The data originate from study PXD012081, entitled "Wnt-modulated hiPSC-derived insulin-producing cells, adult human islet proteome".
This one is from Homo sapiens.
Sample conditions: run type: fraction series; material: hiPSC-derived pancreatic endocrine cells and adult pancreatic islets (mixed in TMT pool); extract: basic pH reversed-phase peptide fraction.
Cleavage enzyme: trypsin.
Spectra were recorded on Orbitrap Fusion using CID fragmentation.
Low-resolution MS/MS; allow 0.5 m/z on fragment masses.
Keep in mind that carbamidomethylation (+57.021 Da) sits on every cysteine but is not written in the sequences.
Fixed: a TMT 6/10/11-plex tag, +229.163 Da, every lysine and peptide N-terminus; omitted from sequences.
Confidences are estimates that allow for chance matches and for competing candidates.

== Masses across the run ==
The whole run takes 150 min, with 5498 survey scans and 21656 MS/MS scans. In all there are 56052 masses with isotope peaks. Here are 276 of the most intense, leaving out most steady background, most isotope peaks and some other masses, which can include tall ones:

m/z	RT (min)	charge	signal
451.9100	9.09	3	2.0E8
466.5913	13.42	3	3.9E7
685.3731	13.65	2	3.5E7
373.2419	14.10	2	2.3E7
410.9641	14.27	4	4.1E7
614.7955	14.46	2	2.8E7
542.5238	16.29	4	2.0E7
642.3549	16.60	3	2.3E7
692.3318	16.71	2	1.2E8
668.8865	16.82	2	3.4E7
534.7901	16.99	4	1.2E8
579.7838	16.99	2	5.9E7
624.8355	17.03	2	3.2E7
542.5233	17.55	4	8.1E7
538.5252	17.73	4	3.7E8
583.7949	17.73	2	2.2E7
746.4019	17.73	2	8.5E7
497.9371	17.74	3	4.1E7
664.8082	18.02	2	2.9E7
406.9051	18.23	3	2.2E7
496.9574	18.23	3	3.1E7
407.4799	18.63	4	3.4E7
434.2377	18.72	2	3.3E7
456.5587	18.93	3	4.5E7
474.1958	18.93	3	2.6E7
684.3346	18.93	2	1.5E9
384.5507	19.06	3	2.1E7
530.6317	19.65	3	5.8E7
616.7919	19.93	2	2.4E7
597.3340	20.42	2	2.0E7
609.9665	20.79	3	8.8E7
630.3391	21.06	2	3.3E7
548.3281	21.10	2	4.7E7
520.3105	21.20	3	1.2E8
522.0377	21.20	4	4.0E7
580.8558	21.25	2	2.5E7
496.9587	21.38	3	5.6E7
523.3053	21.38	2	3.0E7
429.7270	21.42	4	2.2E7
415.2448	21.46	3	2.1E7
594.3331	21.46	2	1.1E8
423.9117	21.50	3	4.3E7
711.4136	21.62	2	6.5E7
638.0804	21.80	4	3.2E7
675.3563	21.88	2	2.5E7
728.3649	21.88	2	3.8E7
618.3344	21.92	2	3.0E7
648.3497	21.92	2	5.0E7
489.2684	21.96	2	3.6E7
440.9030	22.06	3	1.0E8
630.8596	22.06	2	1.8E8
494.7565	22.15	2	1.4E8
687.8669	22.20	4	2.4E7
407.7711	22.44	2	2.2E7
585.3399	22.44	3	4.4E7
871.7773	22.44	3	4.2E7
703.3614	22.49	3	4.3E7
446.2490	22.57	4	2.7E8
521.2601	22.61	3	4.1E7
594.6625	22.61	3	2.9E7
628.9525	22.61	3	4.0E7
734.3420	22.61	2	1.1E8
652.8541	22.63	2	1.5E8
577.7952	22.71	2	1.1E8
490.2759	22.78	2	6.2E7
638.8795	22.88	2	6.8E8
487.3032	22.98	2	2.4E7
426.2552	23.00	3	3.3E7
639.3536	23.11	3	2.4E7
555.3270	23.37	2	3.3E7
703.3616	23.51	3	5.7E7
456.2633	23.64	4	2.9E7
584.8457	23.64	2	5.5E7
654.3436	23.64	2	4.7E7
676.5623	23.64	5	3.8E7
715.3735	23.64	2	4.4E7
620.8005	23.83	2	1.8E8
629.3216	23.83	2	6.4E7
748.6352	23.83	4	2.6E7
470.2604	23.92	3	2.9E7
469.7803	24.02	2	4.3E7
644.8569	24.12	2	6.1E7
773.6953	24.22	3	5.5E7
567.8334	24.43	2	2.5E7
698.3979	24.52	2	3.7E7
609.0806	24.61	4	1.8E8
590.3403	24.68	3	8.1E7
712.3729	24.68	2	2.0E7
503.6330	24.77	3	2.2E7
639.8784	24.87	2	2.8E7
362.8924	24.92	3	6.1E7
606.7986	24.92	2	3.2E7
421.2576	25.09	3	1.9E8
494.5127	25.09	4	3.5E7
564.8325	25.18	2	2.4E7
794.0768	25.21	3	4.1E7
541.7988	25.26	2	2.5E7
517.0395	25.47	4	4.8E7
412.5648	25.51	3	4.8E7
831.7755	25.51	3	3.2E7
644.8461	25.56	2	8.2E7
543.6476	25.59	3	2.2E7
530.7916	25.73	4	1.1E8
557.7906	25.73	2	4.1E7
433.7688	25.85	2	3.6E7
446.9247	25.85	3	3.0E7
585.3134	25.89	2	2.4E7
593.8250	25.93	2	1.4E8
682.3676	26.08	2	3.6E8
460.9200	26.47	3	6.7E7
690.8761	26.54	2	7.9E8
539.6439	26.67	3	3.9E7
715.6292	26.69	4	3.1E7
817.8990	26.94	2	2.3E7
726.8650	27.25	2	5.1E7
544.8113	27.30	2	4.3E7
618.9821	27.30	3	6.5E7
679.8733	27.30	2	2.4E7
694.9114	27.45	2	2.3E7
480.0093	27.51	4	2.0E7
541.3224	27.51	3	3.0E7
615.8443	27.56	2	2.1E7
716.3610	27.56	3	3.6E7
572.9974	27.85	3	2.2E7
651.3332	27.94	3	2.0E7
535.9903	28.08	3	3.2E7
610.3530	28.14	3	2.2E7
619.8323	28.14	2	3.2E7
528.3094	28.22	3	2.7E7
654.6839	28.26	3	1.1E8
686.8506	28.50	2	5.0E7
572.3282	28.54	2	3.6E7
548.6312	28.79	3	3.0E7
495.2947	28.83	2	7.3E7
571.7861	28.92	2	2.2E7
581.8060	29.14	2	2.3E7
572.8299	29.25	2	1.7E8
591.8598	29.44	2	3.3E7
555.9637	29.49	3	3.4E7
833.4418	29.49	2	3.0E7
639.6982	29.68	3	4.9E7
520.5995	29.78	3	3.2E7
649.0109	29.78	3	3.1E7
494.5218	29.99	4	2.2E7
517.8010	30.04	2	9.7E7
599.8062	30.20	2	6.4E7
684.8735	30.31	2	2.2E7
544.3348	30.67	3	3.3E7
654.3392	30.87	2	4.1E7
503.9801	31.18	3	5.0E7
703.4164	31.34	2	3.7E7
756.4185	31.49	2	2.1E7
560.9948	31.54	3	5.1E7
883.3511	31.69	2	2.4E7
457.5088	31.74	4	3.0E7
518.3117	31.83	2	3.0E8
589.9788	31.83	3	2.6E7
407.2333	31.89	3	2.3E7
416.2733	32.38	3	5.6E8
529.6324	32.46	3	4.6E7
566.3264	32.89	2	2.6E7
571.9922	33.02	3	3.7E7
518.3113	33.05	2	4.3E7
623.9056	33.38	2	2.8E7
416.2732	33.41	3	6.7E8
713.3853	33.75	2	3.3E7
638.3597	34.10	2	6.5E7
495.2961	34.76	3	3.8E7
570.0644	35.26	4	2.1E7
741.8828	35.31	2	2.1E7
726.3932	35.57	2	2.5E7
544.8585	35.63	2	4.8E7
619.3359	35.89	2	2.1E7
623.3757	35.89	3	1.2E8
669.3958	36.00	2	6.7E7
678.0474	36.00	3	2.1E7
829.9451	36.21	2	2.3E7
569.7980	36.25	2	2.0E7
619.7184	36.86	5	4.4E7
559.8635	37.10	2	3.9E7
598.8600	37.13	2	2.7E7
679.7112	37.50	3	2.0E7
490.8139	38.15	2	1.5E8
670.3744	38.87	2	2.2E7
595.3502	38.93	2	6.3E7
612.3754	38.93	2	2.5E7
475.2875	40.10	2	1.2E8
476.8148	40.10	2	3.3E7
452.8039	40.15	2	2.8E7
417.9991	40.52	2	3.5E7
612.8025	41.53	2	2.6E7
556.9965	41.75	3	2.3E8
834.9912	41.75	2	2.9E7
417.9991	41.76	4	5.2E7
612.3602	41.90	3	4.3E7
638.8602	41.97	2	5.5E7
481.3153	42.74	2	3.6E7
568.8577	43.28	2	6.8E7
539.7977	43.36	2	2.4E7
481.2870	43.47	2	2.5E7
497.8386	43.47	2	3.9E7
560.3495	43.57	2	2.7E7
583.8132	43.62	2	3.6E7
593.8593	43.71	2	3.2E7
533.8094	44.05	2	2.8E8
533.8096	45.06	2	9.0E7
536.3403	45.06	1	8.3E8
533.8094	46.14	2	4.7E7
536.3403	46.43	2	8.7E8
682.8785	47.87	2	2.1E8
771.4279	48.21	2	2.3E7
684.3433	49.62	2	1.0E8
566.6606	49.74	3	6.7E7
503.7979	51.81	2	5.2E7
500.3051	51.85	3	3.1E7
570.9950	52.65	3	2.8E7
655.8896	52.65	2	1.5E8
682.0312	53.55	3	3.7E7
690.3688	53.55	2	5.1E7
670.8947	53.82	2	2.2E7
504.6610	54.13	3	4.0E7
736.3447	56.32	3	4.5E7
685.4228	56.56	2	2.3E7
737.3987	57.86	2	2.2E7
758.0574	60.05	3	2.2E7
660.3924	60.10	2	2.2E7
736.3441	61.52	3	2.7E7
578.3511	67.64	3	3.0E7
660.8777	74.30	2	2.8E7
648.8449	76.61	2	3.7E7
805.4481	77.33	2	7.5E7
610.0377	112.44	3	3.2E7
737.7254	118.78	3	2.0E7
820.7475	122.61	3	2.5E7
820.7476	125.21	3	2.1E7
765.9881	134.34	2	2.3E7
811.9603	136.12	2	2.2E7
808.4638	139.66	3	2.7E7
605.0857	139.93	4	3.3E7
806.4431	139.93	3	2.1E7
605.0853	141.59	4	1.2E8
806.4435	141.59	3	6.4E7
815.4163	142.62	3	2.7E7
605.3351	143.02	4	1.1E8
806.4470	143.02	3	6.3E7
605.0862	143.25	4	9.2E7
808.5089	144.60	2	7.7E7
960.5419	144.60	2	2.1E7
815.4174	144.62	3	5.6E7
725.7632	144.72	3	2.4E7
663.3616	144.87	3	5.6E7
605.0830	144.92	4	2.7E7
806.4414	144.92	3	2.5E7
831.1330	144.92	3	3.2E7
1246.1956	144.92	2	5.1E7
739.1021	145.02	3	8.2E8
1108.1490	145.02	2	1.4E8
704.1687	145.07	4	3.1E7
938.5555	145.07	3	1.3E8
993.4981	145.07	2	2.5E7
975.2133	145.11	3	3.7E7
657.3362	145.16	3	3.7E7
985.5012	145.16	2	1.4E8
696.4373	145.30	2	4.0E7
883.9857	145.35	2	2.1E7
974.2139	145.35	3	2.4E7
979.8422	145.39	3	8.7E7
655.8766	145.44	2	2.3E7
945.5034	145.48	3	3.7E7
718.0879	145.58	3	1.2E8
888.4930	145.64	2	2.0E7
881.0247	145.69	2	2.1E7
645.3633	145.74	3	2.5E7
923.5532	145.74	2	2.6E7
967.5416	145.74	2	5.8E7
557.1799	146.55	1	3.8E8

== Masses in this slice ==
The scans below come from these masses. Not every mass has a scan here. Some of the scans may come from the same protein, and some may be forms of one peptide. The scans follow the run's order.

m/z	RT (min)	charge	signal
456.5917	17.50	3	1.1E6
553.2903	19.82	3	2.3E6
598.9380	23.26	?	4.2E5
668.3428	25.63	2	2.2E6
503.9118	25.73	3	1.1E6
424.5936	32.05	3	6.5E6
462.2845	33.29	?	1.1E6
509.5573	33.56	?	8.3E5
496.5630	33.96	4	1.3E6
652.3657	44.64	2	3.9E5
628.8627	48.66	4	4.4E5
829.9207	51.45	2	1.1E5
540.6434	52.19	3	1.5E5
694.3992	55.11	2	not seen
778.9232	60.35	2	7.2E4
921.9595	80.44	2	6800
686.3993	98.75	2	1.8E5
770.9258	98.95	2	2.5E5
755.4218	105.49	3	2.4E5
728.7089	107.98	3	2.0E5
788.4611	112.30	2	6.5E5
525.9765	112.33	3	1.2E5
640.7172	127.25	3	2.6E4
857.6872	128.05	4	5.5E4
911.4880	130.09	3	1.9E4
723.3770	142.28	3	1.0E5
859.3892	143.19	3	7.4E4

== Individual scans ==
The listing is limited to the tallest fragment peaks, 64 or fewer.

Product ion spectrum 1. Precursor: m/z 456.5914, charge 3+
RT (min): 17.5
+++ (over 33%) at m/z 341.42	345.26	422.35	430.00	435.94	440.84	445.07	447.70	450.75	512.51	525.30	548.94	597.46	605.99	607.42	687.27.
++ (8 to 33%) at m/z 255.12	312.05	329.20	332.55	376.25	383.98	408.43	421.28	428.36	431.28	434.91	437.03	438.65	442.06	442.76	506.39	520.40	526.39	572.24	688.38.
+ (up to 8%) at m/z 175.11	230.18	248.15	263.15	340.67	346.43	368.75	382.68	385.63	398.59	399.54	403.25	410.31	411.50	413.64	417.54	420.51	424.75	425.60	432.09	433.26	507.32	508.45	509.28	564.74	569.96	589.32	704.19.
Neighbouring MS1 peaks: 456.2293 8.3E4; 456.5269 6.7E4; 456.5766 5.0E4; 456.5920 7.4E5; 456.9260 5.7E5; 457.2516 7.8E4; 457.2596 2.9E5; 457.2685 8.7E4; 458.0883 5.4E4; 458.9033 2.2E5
Possible identities:
  DLNDRPVGPR (0.95)
Fragment matches:
341.42  y6(2+)
512.51  y9(2+)
422.35  b5(2+)
525.30  y5
450.75  precursor-H2O(3+)
345.26  b1
687.27  b4
548.94  b8(2+)
597.46  b9(2+)
526.39  y5 M+1
520.40  b7(2+)
572.24  b3
688.38  b4 M+1
329.20  y3
312.05  y3-NH3
428.36  y4
255.12  y2-NH3
175.11  y1
263.15  y5(2+)

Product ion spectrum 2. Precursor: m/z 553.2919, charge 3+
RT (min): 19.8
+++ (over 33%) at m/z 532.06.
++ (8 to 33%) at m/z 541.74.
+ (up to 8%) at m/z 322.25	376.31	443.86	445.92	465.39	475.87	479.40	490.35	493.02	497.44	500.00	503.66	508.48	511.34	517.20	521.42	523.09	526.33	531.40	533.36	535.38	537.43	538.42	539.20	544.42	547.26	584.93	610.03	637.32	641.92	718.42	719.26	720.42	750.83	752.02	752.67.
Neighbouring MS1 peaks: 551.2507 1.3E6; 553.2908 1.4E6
Possible identities:
  RAGEM[+15.9949]CAFNK (0.90)
Fragment matches:
637.32  y3
511.34  b7(2+)
508.48  y6(2+)
490.35  y2
376.31  y1

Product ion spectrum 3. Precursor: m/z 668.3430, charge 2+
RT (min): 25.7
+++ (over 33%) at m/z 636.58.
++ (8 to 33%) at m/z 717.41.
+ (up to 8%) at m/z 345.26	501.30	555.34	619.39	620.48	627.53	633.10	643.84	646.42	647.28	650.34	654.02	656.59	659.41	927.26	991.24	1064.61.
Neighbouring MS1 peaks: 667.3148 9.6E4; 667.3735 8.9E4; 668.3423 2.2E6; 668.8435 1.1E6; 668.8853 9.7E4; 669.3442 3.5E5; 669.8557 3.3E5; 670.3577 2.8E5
Possible identities:
  N[+0.9840]GVTDLSM[+15.9949]PR (0.70)
Fragment matches:
717.41  b5
619.39  y5
659.41  precursor-H2O(2+)
345.26  b1
1064.61  b8
501.30  b3
620.48  y5 M+1

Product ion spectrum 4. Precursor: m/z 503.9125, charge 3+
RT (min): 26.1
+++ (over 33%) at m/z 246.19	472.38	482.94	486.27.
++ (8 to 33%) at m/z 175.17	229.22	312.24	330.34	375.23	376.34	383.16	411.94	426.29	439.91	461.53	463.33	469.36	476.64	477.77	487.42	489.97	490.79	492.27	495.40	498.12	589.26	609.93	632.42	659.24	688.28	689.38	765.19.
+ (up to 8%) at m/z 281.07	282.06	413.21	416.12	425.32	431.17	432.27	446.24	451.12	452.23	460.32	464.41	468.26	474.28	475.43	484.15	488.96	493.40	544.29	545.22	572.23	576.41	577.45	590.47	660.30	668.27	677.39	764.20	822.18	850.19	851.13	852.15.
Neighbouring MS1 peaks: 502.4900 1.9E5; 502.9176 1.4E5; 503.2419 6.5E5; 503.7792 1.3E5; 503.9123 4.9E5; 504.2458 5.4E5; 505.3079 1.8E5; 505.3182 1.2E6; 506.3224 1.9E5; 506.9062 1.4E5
Possible identities:
  EDDVYSM[+15.9949]LHR (0.99)
Fragment matches:
688.28  b4
589.26  b3
498.12  precursor-H2O(3+)
461.53  y7(2+)
411.94  y6(2+)
175.17  y1
689.38  b4 M+1
659.24  y5
312.24  y2
426.29  b5(2+)
330.34  y5(2+)
576.41  y9(2+)
425.32  y3
668.27  b9(2+)
660.30  y5 M+1
474.28  b2
572.23  y4
446.24  a2

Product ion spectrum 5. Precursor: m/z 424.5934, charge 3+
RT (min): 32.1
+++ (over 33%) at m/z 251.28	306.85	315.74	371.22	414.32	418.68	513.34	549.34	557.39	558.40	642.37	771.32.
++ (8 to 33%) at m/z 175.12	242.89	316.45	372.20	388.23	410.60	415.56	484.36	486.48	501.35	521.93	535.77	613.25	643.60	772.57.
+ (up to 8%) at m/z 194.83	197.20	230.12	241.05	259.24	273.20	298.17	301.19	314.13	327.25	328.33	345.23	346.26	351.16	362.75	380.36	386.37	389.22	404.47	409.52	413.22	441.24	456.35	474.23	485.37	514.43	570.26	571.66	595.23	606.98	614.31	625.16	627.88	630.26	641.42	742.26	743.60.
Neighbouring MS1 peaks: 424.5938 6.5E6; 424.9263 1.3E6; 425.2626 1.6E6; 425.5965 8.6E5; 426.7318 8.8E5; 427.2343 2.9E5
Possible identities:
  AIVEELGRR (0.99)
Fragment matches:
251.28  y4(2+)
315.74  y5(2+)
549.34  b8(2+)
642.37  b4
513.34  b3
771.32  b5
418.68  precursor-H2O(3+)
371.22  y3-NH3 or y6-H2O(2+)
414.32  b2
388.23  y3
175.12  y1
501.35  y4
486.48  y8(2+)
380.36  y6(2+)
514.43  b3 M+1
301.19  b1
630.26  y5
389.22  y3 M+1
273.20  a1

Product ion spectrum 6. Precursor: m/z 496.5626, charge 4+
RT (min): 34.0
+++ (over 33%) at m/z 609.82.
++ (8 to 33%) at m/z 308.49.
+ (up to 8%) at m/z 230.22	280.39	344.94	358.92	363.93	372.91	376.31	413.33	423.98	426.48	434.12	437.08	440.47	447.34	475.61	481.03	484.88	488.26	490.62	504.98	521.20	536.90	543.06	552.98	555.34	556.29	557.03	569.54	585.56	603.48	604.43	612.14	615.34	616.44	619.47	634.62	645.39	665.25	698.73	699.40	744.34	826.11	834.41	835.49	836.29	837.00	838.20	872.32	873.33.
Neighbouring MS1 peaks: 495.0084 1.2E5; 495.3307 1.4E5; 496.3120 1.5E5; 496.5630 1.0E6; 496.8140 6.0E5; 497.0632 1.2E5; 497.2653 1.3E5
Possible identities:
  KEYEELKK (0.90)
Fragment matches:
634.62  y6(2+)
488.26  y4(2+)
569.54  b5(2+)
376.31  y1
552.98  y5(2+)
504.98  b4(2+)

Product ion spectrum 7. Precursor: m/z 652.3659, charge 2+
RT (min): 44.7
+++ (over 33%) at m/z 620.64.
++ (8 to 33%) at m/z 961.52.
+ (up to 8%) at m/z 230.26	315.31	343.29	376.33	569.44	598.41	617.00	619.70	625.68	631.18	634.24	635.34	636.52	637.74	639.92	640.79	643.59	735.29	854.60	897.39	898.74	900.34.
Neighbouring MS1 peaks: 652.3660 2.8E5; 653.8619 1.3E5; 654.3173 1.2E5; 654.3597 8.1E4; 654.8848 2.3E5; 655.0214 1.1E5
Possible identities:
  IPEIQATM[+15.9949]R (0.90)
Fragment matches:
961.52  y8
343.29  b1
643.59  precursor-H2O(2+)
315.31  a1
569.44  b3

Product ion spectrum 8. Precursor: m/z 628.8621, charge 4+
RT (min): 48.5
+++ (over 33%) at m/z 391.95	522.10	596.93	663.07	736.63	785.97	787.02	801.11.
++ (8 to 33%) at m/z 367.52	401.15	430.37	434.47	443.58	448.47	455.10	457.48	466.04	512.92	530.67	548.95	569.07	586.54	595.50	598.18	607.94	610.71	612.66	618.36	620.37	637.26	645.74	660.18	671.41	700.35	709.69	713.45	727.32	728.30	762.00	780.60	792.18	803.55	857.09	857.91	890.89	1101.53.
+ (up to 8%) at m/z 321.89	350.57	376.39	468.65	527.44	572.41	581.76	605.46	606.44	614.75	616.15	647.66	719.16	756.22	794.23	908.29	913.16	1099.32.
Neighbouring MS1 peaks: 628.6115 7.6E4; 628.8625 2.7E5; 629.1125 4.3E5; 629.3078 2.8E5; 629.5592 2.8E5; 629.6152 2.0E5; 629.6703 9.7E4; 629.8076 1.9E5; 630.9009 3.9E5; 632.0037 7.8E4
Possible identities:
  TKIEECVVCSDKK (0.99)
Fragment matches:
367.52  y2(2+)
780.60  b9-H2O(2+)
792.18  y9(2+)
890.89  b11(2+)
728.30  y12(3+)
610.71  b6(2+)
660.18  b7(2+)
598.18  y6(2+)
709.69  b8(2+)
530.67  b5(2+)
466.04  b4(2+)
727.32  y8(2+)
671.41  b2-NH3
647.66  y7(2+)
913.16  y11(2+)
376.39  y1

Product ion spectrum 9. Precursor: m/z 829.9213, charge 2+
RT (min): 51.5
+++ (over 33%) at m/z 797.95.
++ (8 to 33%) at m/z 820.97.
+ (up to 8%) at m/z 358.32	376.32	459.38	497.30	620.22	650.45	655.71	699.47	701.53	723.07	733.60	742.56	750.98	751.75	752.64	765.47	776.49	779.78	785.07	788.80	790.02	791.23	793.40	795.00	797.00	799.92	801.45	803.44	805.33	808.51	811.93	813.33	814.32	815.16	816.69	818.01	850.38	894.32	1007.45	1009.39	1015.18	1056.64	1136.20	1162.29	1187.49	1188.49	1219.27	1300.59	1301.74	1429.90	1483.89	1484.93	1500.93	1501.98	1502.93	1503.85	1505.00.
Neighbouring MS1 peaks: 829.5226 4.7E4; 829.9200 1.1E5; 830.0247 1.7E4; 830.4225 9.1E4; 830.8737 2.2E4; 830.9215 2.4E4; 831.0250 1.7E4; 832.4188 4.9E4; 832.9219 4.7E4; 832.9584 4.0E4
Possible identities:
  SFGEDEIEM[+15.9949]K (0.90)
Fragment matches:
820.97  precursor-H2O(2+)

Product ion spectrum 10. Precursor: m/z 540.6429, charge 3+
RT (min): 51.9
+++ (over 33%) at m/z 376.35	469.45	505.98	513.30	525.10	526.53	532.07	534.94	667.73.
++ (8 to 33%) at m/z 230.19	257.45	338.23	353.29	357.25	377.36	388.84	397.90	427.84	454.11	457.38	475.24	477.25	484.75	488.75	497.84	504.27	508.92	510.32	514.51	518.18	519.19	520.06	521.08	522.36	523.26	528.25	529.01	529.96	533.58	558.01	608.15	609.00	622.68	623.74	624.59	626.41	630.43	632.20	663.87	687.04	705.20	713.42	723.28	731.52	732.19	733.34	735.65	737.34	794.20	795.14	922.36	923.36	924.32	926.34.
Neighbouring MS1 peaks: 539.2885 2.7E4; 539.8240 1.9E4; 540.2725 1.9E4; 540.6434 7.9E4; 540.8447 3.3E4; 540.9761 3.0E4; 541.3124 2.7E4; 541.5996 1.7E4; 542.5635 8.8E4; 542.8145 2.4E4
Possible identities:
  DYNTALSLHK (0.99)
Fragment matches:
534.94  precursor-H2O(3+)
513.30  y2
376.35  y1
257.45  y2(2+)
622.68  b9(2+)
497.84  b7(2+)
723.28  b4
713.42  y4
377.36  y1 M+1
626.41  y3
397.90  b5(2+)

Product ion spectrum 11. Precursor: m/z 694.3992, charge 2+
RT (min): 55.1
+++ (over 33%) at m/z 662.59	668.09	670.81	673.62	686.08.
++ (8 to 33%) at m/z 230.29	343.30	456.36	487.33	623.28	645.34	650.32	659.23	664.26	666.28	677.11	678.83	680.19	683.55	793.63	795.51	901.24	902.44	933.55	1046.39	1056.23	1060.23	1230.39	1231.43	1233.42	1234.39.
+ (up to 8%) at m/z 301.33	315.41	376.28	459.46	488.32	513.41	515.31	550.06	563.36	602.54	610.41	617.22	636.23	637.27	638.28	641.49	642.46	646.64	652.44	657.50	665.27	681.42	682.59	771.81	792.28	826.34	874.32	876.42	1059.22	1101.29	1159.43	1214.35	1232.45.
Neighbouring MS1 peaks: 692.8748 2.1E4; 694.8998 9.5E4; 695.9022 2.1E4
Possible identities:
  VGTPSQGPFLR (0.50)
Fragment matches:
487.33  b3
901.24  y8
459.46  a3
515.31  y4-NH3
301.33  a1

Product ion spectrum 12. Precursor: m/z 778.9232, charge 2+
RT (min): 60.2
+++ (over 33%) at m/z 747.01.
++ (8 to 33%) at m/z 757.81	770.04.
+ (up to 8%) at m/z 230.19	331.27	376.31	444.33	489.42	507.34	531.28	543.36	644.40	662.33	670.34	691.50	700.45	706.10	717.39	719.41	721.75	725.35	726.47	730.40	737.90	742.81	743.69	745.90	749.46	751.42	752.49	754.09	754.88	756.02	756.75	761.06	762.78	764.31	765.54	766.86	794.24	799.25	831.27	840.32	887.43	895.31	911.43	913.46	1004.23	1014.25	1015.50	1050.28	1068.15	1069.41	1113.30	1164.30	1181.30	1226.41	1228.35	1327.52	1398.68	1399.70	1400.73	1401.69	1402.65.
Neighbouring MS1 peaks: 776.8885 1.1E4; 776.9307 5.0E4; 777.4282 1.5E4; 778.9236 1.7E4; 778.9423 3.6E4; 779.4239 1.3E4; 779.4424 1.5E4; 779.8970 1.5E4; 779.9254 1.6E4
Possible identities:
  VGFEGM[+15.9949]SDLK (0.90)
Fragment matches:
770.04  precursor-H2O(2+)
489.42  y2
662.33  b4
376.31  y1

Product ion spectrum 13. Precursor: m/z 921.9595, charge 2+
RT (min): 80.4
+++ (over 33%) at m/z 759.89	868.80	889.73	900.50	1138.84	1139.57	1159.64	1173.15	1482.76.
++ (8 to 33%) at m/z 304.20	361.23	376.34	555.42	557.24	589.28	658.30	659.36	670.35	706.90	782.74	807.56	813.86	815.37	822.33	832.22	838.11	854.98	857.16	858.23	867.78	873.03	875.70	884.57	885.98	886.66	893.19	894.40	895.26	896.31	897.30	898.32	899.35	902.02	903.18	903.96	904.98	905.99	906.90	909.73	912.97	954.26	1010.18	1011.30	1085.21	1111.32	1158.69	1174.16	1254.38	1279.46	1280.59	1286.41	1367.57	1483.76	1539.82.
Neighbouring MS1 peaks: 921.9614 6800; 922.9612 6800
Possible identities:
  MPVLPEDQDVADER (0.99)
Fragment matches:
1482.76  y13
1139.57  b8
1173.15  y10
670.35  b4
1539.82  b12
1011.30  b7
832.22  y7
1254.38  b9
896.31  b6
361.23  b1
589.28  y5
1174.16  y10 M+1
1483.76  y13 M+1
912.97  precursor-H2O(2+)
304.20  y2
557.24  b3
1367.57  y12-H2O
1286.41  y11

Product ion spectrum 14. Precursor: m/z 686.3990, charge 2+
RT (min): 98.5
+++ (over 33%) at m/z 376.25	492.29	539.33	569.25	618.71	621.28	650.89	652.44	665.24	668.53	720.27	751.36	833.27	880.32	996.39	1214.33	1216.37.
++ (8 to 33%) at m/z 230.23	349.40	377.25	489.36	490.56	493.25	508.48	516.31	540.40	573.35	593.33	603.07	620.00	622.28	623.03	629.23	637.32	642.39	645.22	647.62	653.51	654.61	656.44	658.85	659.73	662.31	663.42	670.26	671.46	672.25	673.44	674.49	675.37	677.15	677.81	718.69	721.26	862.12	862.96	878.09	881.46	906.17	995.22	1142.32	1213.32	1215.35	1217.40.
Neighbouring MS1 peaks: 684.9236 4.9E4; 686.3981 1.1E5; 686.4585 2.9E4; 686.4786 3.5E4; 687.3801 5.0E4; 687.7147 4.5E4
Possible identities:
  FDEVLYK (0.99)
Fragment matches:
492.29  b2
880.32  y5
652.44  y3
621.28  b3
376.25  y1
539.33  y2
833.27  b5
720.27  b4
996.39  b6
751.36  y4
677.15  precursor-H2O(2+)
622.28  b3 M+1
881.46  y5 M+1
593.33  a3
653.51  y3 M+1
721.26  b4 M+1
540.40  y2 M+1
493.25  b2 M+1

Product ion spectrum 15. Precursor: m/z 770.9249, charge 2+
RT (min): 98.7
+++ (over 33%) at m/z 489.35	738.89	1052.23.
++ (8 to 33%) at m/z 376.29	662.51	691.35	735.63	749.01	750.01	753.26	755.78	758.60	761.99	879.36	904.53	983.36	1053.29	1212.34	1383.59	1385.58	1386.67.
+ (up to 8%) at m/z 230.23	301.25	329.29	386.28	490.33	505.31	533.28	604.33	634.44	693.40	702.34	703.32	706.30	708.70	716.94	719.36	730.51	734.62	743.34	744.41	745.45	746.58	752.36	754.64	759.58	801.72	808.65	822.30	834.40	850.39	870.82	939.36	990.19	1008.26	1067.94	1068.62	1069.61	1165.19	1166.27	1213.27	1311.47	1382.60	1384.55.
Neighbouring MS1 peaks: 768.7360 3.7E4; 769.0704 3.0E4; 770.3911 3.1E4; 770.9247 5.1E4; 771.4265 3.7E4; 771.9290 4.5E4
Against scan 12, the neutral mass is about 16.00 Da lighter. Shared peaks include scan 12's b4, y1 and y2.
Possible identities:
  VGFEGMSDLK (0.99)
Fragment matches:
1052.23  b8
489.35  y2
662.51  b4
879.36  y6
761.99  precursor-H2O(2+)
1212.34  y9
376.29  y1
1053.29  b8 M+1
691.35  y4
850.39  b6
719.36  b5
490.33  y2 M+1
533.28  b3
634.44  a4
329.29  b1
505.31  a3
386.28  b2
1213.27  y9 M+1
604.33  y3
301.25  a1

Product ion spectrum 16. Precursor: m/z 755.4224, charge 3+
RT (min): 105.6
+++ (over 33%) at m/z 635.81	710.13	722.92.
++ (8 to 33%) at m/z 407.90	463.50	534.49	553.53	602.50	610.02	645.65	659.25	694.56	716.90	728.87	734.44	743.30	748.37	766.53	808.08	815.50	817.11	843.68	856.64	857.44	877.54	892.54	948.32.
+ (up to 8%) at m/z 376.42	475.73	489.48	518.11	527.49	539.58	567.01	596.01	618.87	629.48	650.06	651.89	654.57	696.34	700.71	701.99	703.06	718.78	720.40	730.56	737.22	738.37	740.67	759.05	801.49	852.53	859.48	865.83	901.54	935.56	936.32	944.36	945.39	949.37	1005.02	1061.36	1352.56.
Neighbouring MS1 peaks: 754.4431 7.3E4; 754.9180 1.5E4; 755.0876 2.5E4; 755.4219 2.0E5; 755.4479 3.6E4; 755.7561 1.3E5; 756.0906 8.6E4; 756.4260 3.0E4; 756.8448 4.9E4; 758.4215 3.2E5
Possible identities:
  KTGS[+79.9663]YGALAEITASK (0.95)
Fragment matches:
722.92  precursor-H3PO4(3+)
635.81  y4
710.13  b10-H3PO4(2+)
815.50  b11(2+)
645.65  b9-H3PO4(2+)
659.25  b8(2+)
766.53  b11-H3PO4(2+)
463.50  y2
694.56  b9(2+)
534.49  y3
610.02  b8-H3PO4(2+)
877.54  y6
817.11  b12-H3PO4(2+)
553.53  b7-H3PO4(2+)
892.54  b13-H2O(2+)
602.50  b7(2+)
407.90  b4-H3PO4(2+)
748.37  y5
759.05  b10(2+)
376.42  y1
852.53  b13-H3PO4(2+)
901.54  b13(2+)
489.48  b5-H3PO4(2+)
518.11  b6-H3PO4(2+)
859.48  y6-H2O
730.56  y5-H2O

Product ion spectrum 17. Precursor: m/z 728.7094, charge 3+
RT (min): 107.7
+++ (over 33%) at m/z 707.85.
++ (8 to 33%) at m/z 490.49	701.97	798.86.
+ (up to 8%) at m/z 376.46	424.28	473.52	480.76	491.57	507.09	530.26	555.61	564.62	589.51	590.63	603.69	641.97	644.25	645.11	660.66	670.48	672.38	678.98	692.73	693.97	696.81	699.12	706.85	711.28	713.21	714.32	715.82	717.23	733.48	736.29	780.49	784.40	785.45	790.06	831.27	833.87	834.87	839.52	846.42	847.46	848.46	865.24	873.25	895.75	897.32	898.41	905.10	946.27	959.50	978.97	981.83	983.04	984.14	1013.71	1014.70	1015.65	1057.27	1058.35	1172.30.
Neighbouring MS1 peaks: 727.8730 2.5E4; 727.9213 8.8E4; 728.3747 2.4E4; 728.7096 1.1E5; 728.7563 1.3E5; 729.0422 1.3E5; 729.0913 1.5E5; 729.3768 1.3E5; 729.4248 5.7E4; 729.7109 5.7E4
Possible identities:
  ILVDNLCDM[+15.9949]EM[+15.9949]VNK (0.99)
Fragment matches:
798.86  b11(2+)
490.49  y2
589.51  y3
491.57  y2 M+1
376.46  y1
905.10  b13(2+)
555.61  b3
660.66  b9(2+)
784.40  b5
564.62  y7(2+)
590.63  y3 M+1
785.45  b5 M+1

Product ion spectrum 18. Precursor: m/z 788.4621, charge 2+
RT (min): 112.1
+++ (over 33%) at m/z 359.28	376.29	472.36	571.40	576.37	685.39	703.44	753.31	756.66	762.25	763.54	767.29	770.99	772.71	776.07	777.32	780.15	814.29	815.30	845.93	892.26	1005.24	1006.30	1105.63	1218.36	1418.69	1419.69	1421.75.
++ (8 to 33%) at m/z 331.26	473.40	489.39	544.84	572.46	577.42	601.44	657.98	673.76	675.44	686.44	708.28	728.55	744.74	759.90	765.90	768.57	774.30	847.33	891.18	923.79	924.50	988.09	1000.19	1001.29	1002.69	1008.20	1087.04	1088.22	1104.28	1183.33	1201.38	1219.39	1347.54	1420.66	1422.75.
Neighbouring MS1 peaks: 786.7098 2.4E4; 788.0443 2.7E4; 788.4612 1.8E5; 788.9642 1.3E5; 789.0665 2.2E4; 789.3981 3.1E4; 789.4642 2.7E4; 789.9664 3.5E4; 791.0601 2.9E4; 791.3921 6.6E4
Possible identities:
  ELVNEWSLK (0.99)
Fragment matches:
762.25  y4
472.36  b2
359.28  b1
376.29  y1
571.40  b3
576.37  y3
814.29  b5
685.39  b4
489.39  y2
331.26  a1

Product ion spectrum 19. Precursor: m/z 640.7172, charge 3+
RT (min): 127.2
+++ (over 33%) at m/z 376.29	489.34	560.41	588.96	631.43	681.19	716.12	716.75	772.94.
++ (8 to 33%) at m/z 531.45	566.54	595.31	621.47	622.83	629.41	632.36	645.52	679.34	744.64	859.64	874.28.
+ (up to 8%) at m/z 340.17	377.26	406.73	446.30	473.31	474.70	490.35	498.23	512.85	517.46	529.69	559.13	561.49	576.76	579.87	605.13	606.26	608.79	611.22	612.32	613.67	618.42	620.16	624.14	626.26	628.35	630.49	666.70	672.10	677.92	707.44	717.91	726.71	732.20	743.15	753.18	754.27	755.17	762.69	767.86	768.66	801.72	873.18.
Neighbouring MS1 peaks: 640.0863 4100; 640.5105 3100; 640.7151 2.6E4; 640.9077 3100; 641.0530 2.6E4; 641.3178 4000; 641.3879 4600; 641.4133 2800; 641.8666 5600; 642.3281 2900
Possible identities:
  AQHLPDGLDLAALK (0.99)
Fragment matches:
681.19  b11(2+)
588.96  b9(2+)
560.41  y3
716.75  b12(2+)
489.34  y2
631.43  y4
376.29  y1
772.94  b13(2+)
679.34  b4
621.47  y10(2+)
744.64  y5
645.52  b10(2+)
531.45  b8(2+)
859.64  y6
566.54  b3
632.36  y4 M+1
490.35  y2 M+1
561.49  y3 M+1
377.26  y1 M+1

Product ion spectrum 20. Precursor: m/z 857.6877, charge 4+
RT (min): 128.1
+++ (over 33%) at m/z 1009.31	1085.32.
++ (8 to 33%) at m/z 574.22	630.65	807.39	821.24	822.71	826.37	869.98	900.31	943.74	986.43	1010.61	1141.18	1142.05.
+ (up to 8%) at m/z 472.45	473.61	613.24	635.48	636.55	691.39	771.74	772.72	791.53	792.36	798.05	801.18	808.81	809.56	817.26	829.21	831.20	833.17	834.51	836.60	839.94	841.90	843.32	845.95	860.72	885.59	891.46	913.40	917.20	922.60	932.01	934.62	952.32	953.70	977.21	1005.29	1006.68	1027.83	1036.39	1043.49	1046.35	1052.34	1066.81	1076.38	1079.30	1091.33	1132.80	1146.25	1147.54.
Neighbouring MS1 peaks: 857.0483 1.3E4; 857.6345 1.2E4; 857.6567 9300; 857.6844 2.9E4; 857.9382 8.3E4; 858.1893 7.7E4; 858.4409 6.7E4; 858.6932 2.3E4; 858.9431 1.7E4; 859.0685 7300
Possible identities:
  SGSTESLNPRPQTTISPADLHGMWYPTVR (0.99)
Fragment matches:
1009.31  y8
1142.05  b20(2+)
943.74  b16(2+)
821.24  y6
630.65  y10(2+)
900.31  b15(2+)
869.98  b23(3+)
952.32  y7
843.32  b14(2+)
1005.29  b8

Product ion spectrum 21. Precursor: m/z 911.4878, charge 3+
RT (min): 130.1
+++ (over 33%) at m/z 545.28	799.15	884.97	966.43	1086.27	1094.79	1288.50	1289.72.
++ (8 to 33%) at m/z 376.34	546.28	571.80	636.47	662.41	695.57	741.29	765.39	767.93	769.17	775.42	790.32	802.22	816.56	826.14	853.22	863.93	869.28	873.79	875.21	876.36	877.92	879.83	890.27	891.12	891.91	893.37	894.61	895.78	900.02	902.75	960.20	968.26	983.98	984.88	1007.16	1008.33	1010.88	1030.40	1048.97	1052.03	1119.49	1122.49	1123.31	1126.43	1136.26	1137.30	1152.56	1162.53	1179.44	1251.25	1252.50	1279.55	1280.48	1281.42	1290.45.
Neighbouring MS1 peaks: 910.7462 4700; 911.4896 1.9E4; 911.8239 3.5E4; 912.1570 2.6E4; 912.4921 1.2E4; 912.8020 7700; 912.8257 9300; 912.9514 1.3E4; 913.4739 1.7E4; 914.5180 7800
Possible identities:
  SLDQEIARPLEN[+0.9840]ENQEFLK (0.90)
  SLDQEIARPLENEN[+0.9840]QEFLK (0.05)
Positional isomers that this scan does not fully resolve.
Fragment matches for the first candidate:
799.15  b12(2+)
1094.79  y16(2+)
545.28  b3
966.43  y14(2+)
1048.97  b16(2+)
893.37  y5
802.22  b5
376.34  y1
1122.49  b17(2+)
636.47  y3
1119.49  y7-NH3
765.39  y4
741.29  b11(2+)
571.80  b8(2+)
873.79  y12(2+)
546.28  b3 M+1
1030.40  y15(2+)

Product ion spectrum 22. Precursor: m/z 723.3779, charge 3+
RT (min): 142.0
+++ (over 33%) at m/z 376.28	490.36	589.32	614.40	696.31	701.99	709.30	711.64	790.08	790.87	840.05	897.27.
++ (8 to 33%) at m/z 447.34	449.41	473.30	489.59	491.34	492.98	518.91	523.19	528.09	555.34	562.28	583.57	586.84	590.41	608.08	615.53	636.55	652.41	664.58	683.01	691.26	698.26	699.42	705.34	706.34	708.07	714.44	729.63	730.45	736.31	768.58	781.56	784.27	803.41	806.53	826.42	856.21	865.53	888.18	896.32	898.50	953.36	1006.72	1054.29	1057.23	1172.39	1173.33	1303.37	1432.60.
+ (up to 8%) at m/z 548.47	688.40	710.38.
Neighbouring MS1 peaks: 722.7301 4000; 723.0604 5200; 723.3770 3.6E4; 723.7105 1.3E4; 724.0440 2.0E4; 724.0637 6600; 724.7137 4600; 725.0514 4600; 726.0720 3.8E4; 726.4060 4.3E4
Against scan 17, the neutral mass is about 15.99 Da lighter. The peaks in common include that scan's b3, b5, y1, y2 and y3.
Possible identities:
  ILVDNLCDMEM[+15.9949]VNK (0.99)
Fragment matches:
490.36  y2
840.05  b12(2+)
790.08  b11(2+)
376.28  y1
897.27  b13(2+) or b6
589.32  y3
586.84  b8(2+)
1172.39  b8
736.31  y4
590.41  y3 M+1
865.53  y5
491.34  y2 M+1
652.41  b9(2+) or b4-H2O
555.34  b3
784.27  b5
473.30  y2-NH3
636.55  y8(2+)
1173.33  b8 M+1
1432.60  b10

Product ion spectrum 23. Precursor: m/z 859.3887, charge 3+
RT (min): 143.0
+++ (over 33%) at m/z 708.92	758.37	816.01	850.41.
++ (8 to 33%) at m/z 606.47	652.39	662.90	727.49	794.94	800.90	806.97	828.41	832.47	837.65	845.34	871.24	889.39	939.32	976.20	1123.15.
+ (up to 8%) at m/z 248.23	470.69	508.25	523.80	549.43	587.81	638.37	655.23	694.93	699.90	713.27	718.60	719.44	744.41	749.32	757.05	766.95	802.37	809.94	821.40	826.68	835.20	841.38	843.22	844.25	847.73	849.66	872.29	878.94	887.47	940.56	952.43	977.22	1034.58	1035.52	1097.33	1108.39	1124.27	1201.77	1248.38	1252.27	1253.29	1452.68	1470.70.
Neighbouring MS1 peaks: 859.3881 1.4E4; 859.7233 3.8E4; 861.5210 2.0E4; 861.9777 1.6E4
Possible identities:
  GHSACEPENLEFSSFM[+15.9949]FWR (0.99)
Fragment matches:
727.49  b11(2+)
662.90  b10(2+)
800.90  b12(2+)
976.20  y7
606.47  b9(2+)
1123.15  y8
871.24  b6
889.39  y6
1252.27  y9
1124.27  y8 M+1
802.37  y5
1253.29  y9 M+1
1108.39  b17(2+)
977.22  y7 M+1
872.29  b6 M+1
655.23  y4
1097.33  b8
508.25  y3
843.22  a6

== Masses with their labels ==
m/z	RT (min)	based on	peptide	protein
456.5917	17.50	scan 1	DLNDRPVGPR	RBM12B
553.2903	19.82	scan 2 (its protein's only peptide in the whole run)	RAGEM[+15.9949]CAFNK	MED14 (rests on one peptide)
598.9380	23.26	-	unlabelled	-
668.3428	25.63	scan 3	N[+0.9840]GVTDLSM[+15.9949]PR (uncertain)	OARD1, if the peptide is right
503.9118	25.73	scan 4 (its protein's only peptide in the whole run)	EDDVYSM[+15.9949]LHR	CTDSPL (rests on one peptide)
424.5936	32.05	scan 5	AIVEELGRR	GCG
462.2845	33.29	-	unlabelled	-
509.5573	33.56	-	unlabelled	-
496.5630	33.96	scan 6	KEYEELKK	POFUT2
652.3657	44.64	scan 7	IPEIQATM[+15.9949]R	CHMP3
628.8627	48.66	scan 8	TKIEECVVCSDKK	MIB1
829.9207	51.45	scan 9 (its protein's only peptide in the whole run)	SFGEDEIEM[+15.9949]K	RHPN2P1 (or a close relative) (rests on one peptide)
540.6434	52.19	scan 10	DYNTALSLHK	RBM12B
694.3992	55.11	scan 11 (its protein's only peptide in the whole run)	VGTPSQGPFLR (uncertain)	WWC1, if the peptide is right (rests on one peptide)
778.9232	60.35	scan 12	VGFEGM[+15.9949]SDLK	MIB1
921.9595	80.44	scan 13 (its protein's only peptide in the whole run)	MPVLPEDQDVADER	ABCA3 (rests on one peptide)
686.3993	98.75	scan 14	FDEVLYK	RARS2
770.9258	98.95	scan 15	VGFEGMSDLK	MIB1
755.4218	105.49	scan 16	KTGS[+79.9663]YGALAEITASK	PPP1R12A
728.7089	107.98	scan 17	ILVDNLCDM[+15.9949]EM[+15.9949]VNK	PPP1R12A
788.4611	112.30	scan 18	ELVNEWSLK	CHMP3
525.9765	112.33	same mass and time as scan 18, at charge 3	ELVNEWSLK	CHMP3
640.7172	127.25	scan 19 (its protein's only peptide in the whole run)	AQHLPDGLDLAALK	VWA5B2 (rests on one peptide)
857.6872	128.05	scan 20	SGSTESLNPRPQTTISPADLHGMWYPTVR	COG3
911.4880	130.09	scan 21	SLDQEIARPLEN[+0.9840]ENQEFLK (site uncertain)	NES
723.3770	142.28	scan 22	ILVDNLCDMEM[+15.9949]VNK	PPP1R12A
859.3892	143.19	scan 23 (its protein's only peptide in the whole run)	GHSACEPENLEFSSFM[+15.9949]FWR	NOB1 (rests on one peptide)

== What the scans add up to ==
- Scans 1 and 10: 2 peptides of RNA-binding protein 12B (RBM12B, Q8IXT5). These scans cover residues 336-345 and 985-994 of its 1001 residues.
- Scans 7 and 18: 2 peptides of Charged multivesicular body protein 3 (CHMP3, Q9Y3E7). These scans cover residues 14-22 and 120-128 of its 222 residues.
- Scans 8, 12 and 15: 2 peptides of E3 ubiquitin-protein ligase MIB1 (MIB1, Q86YT6). These scans cover residues 207-216 and 861-873 of its 1006 residues.
- Scans 16, 17 and 22: 2 peptides of Protein phosphatase 1 regulatory subunit 12A (PPP1R12A, O14974). These scans cover residues 250-263 and 442-456 of its 1030 residues.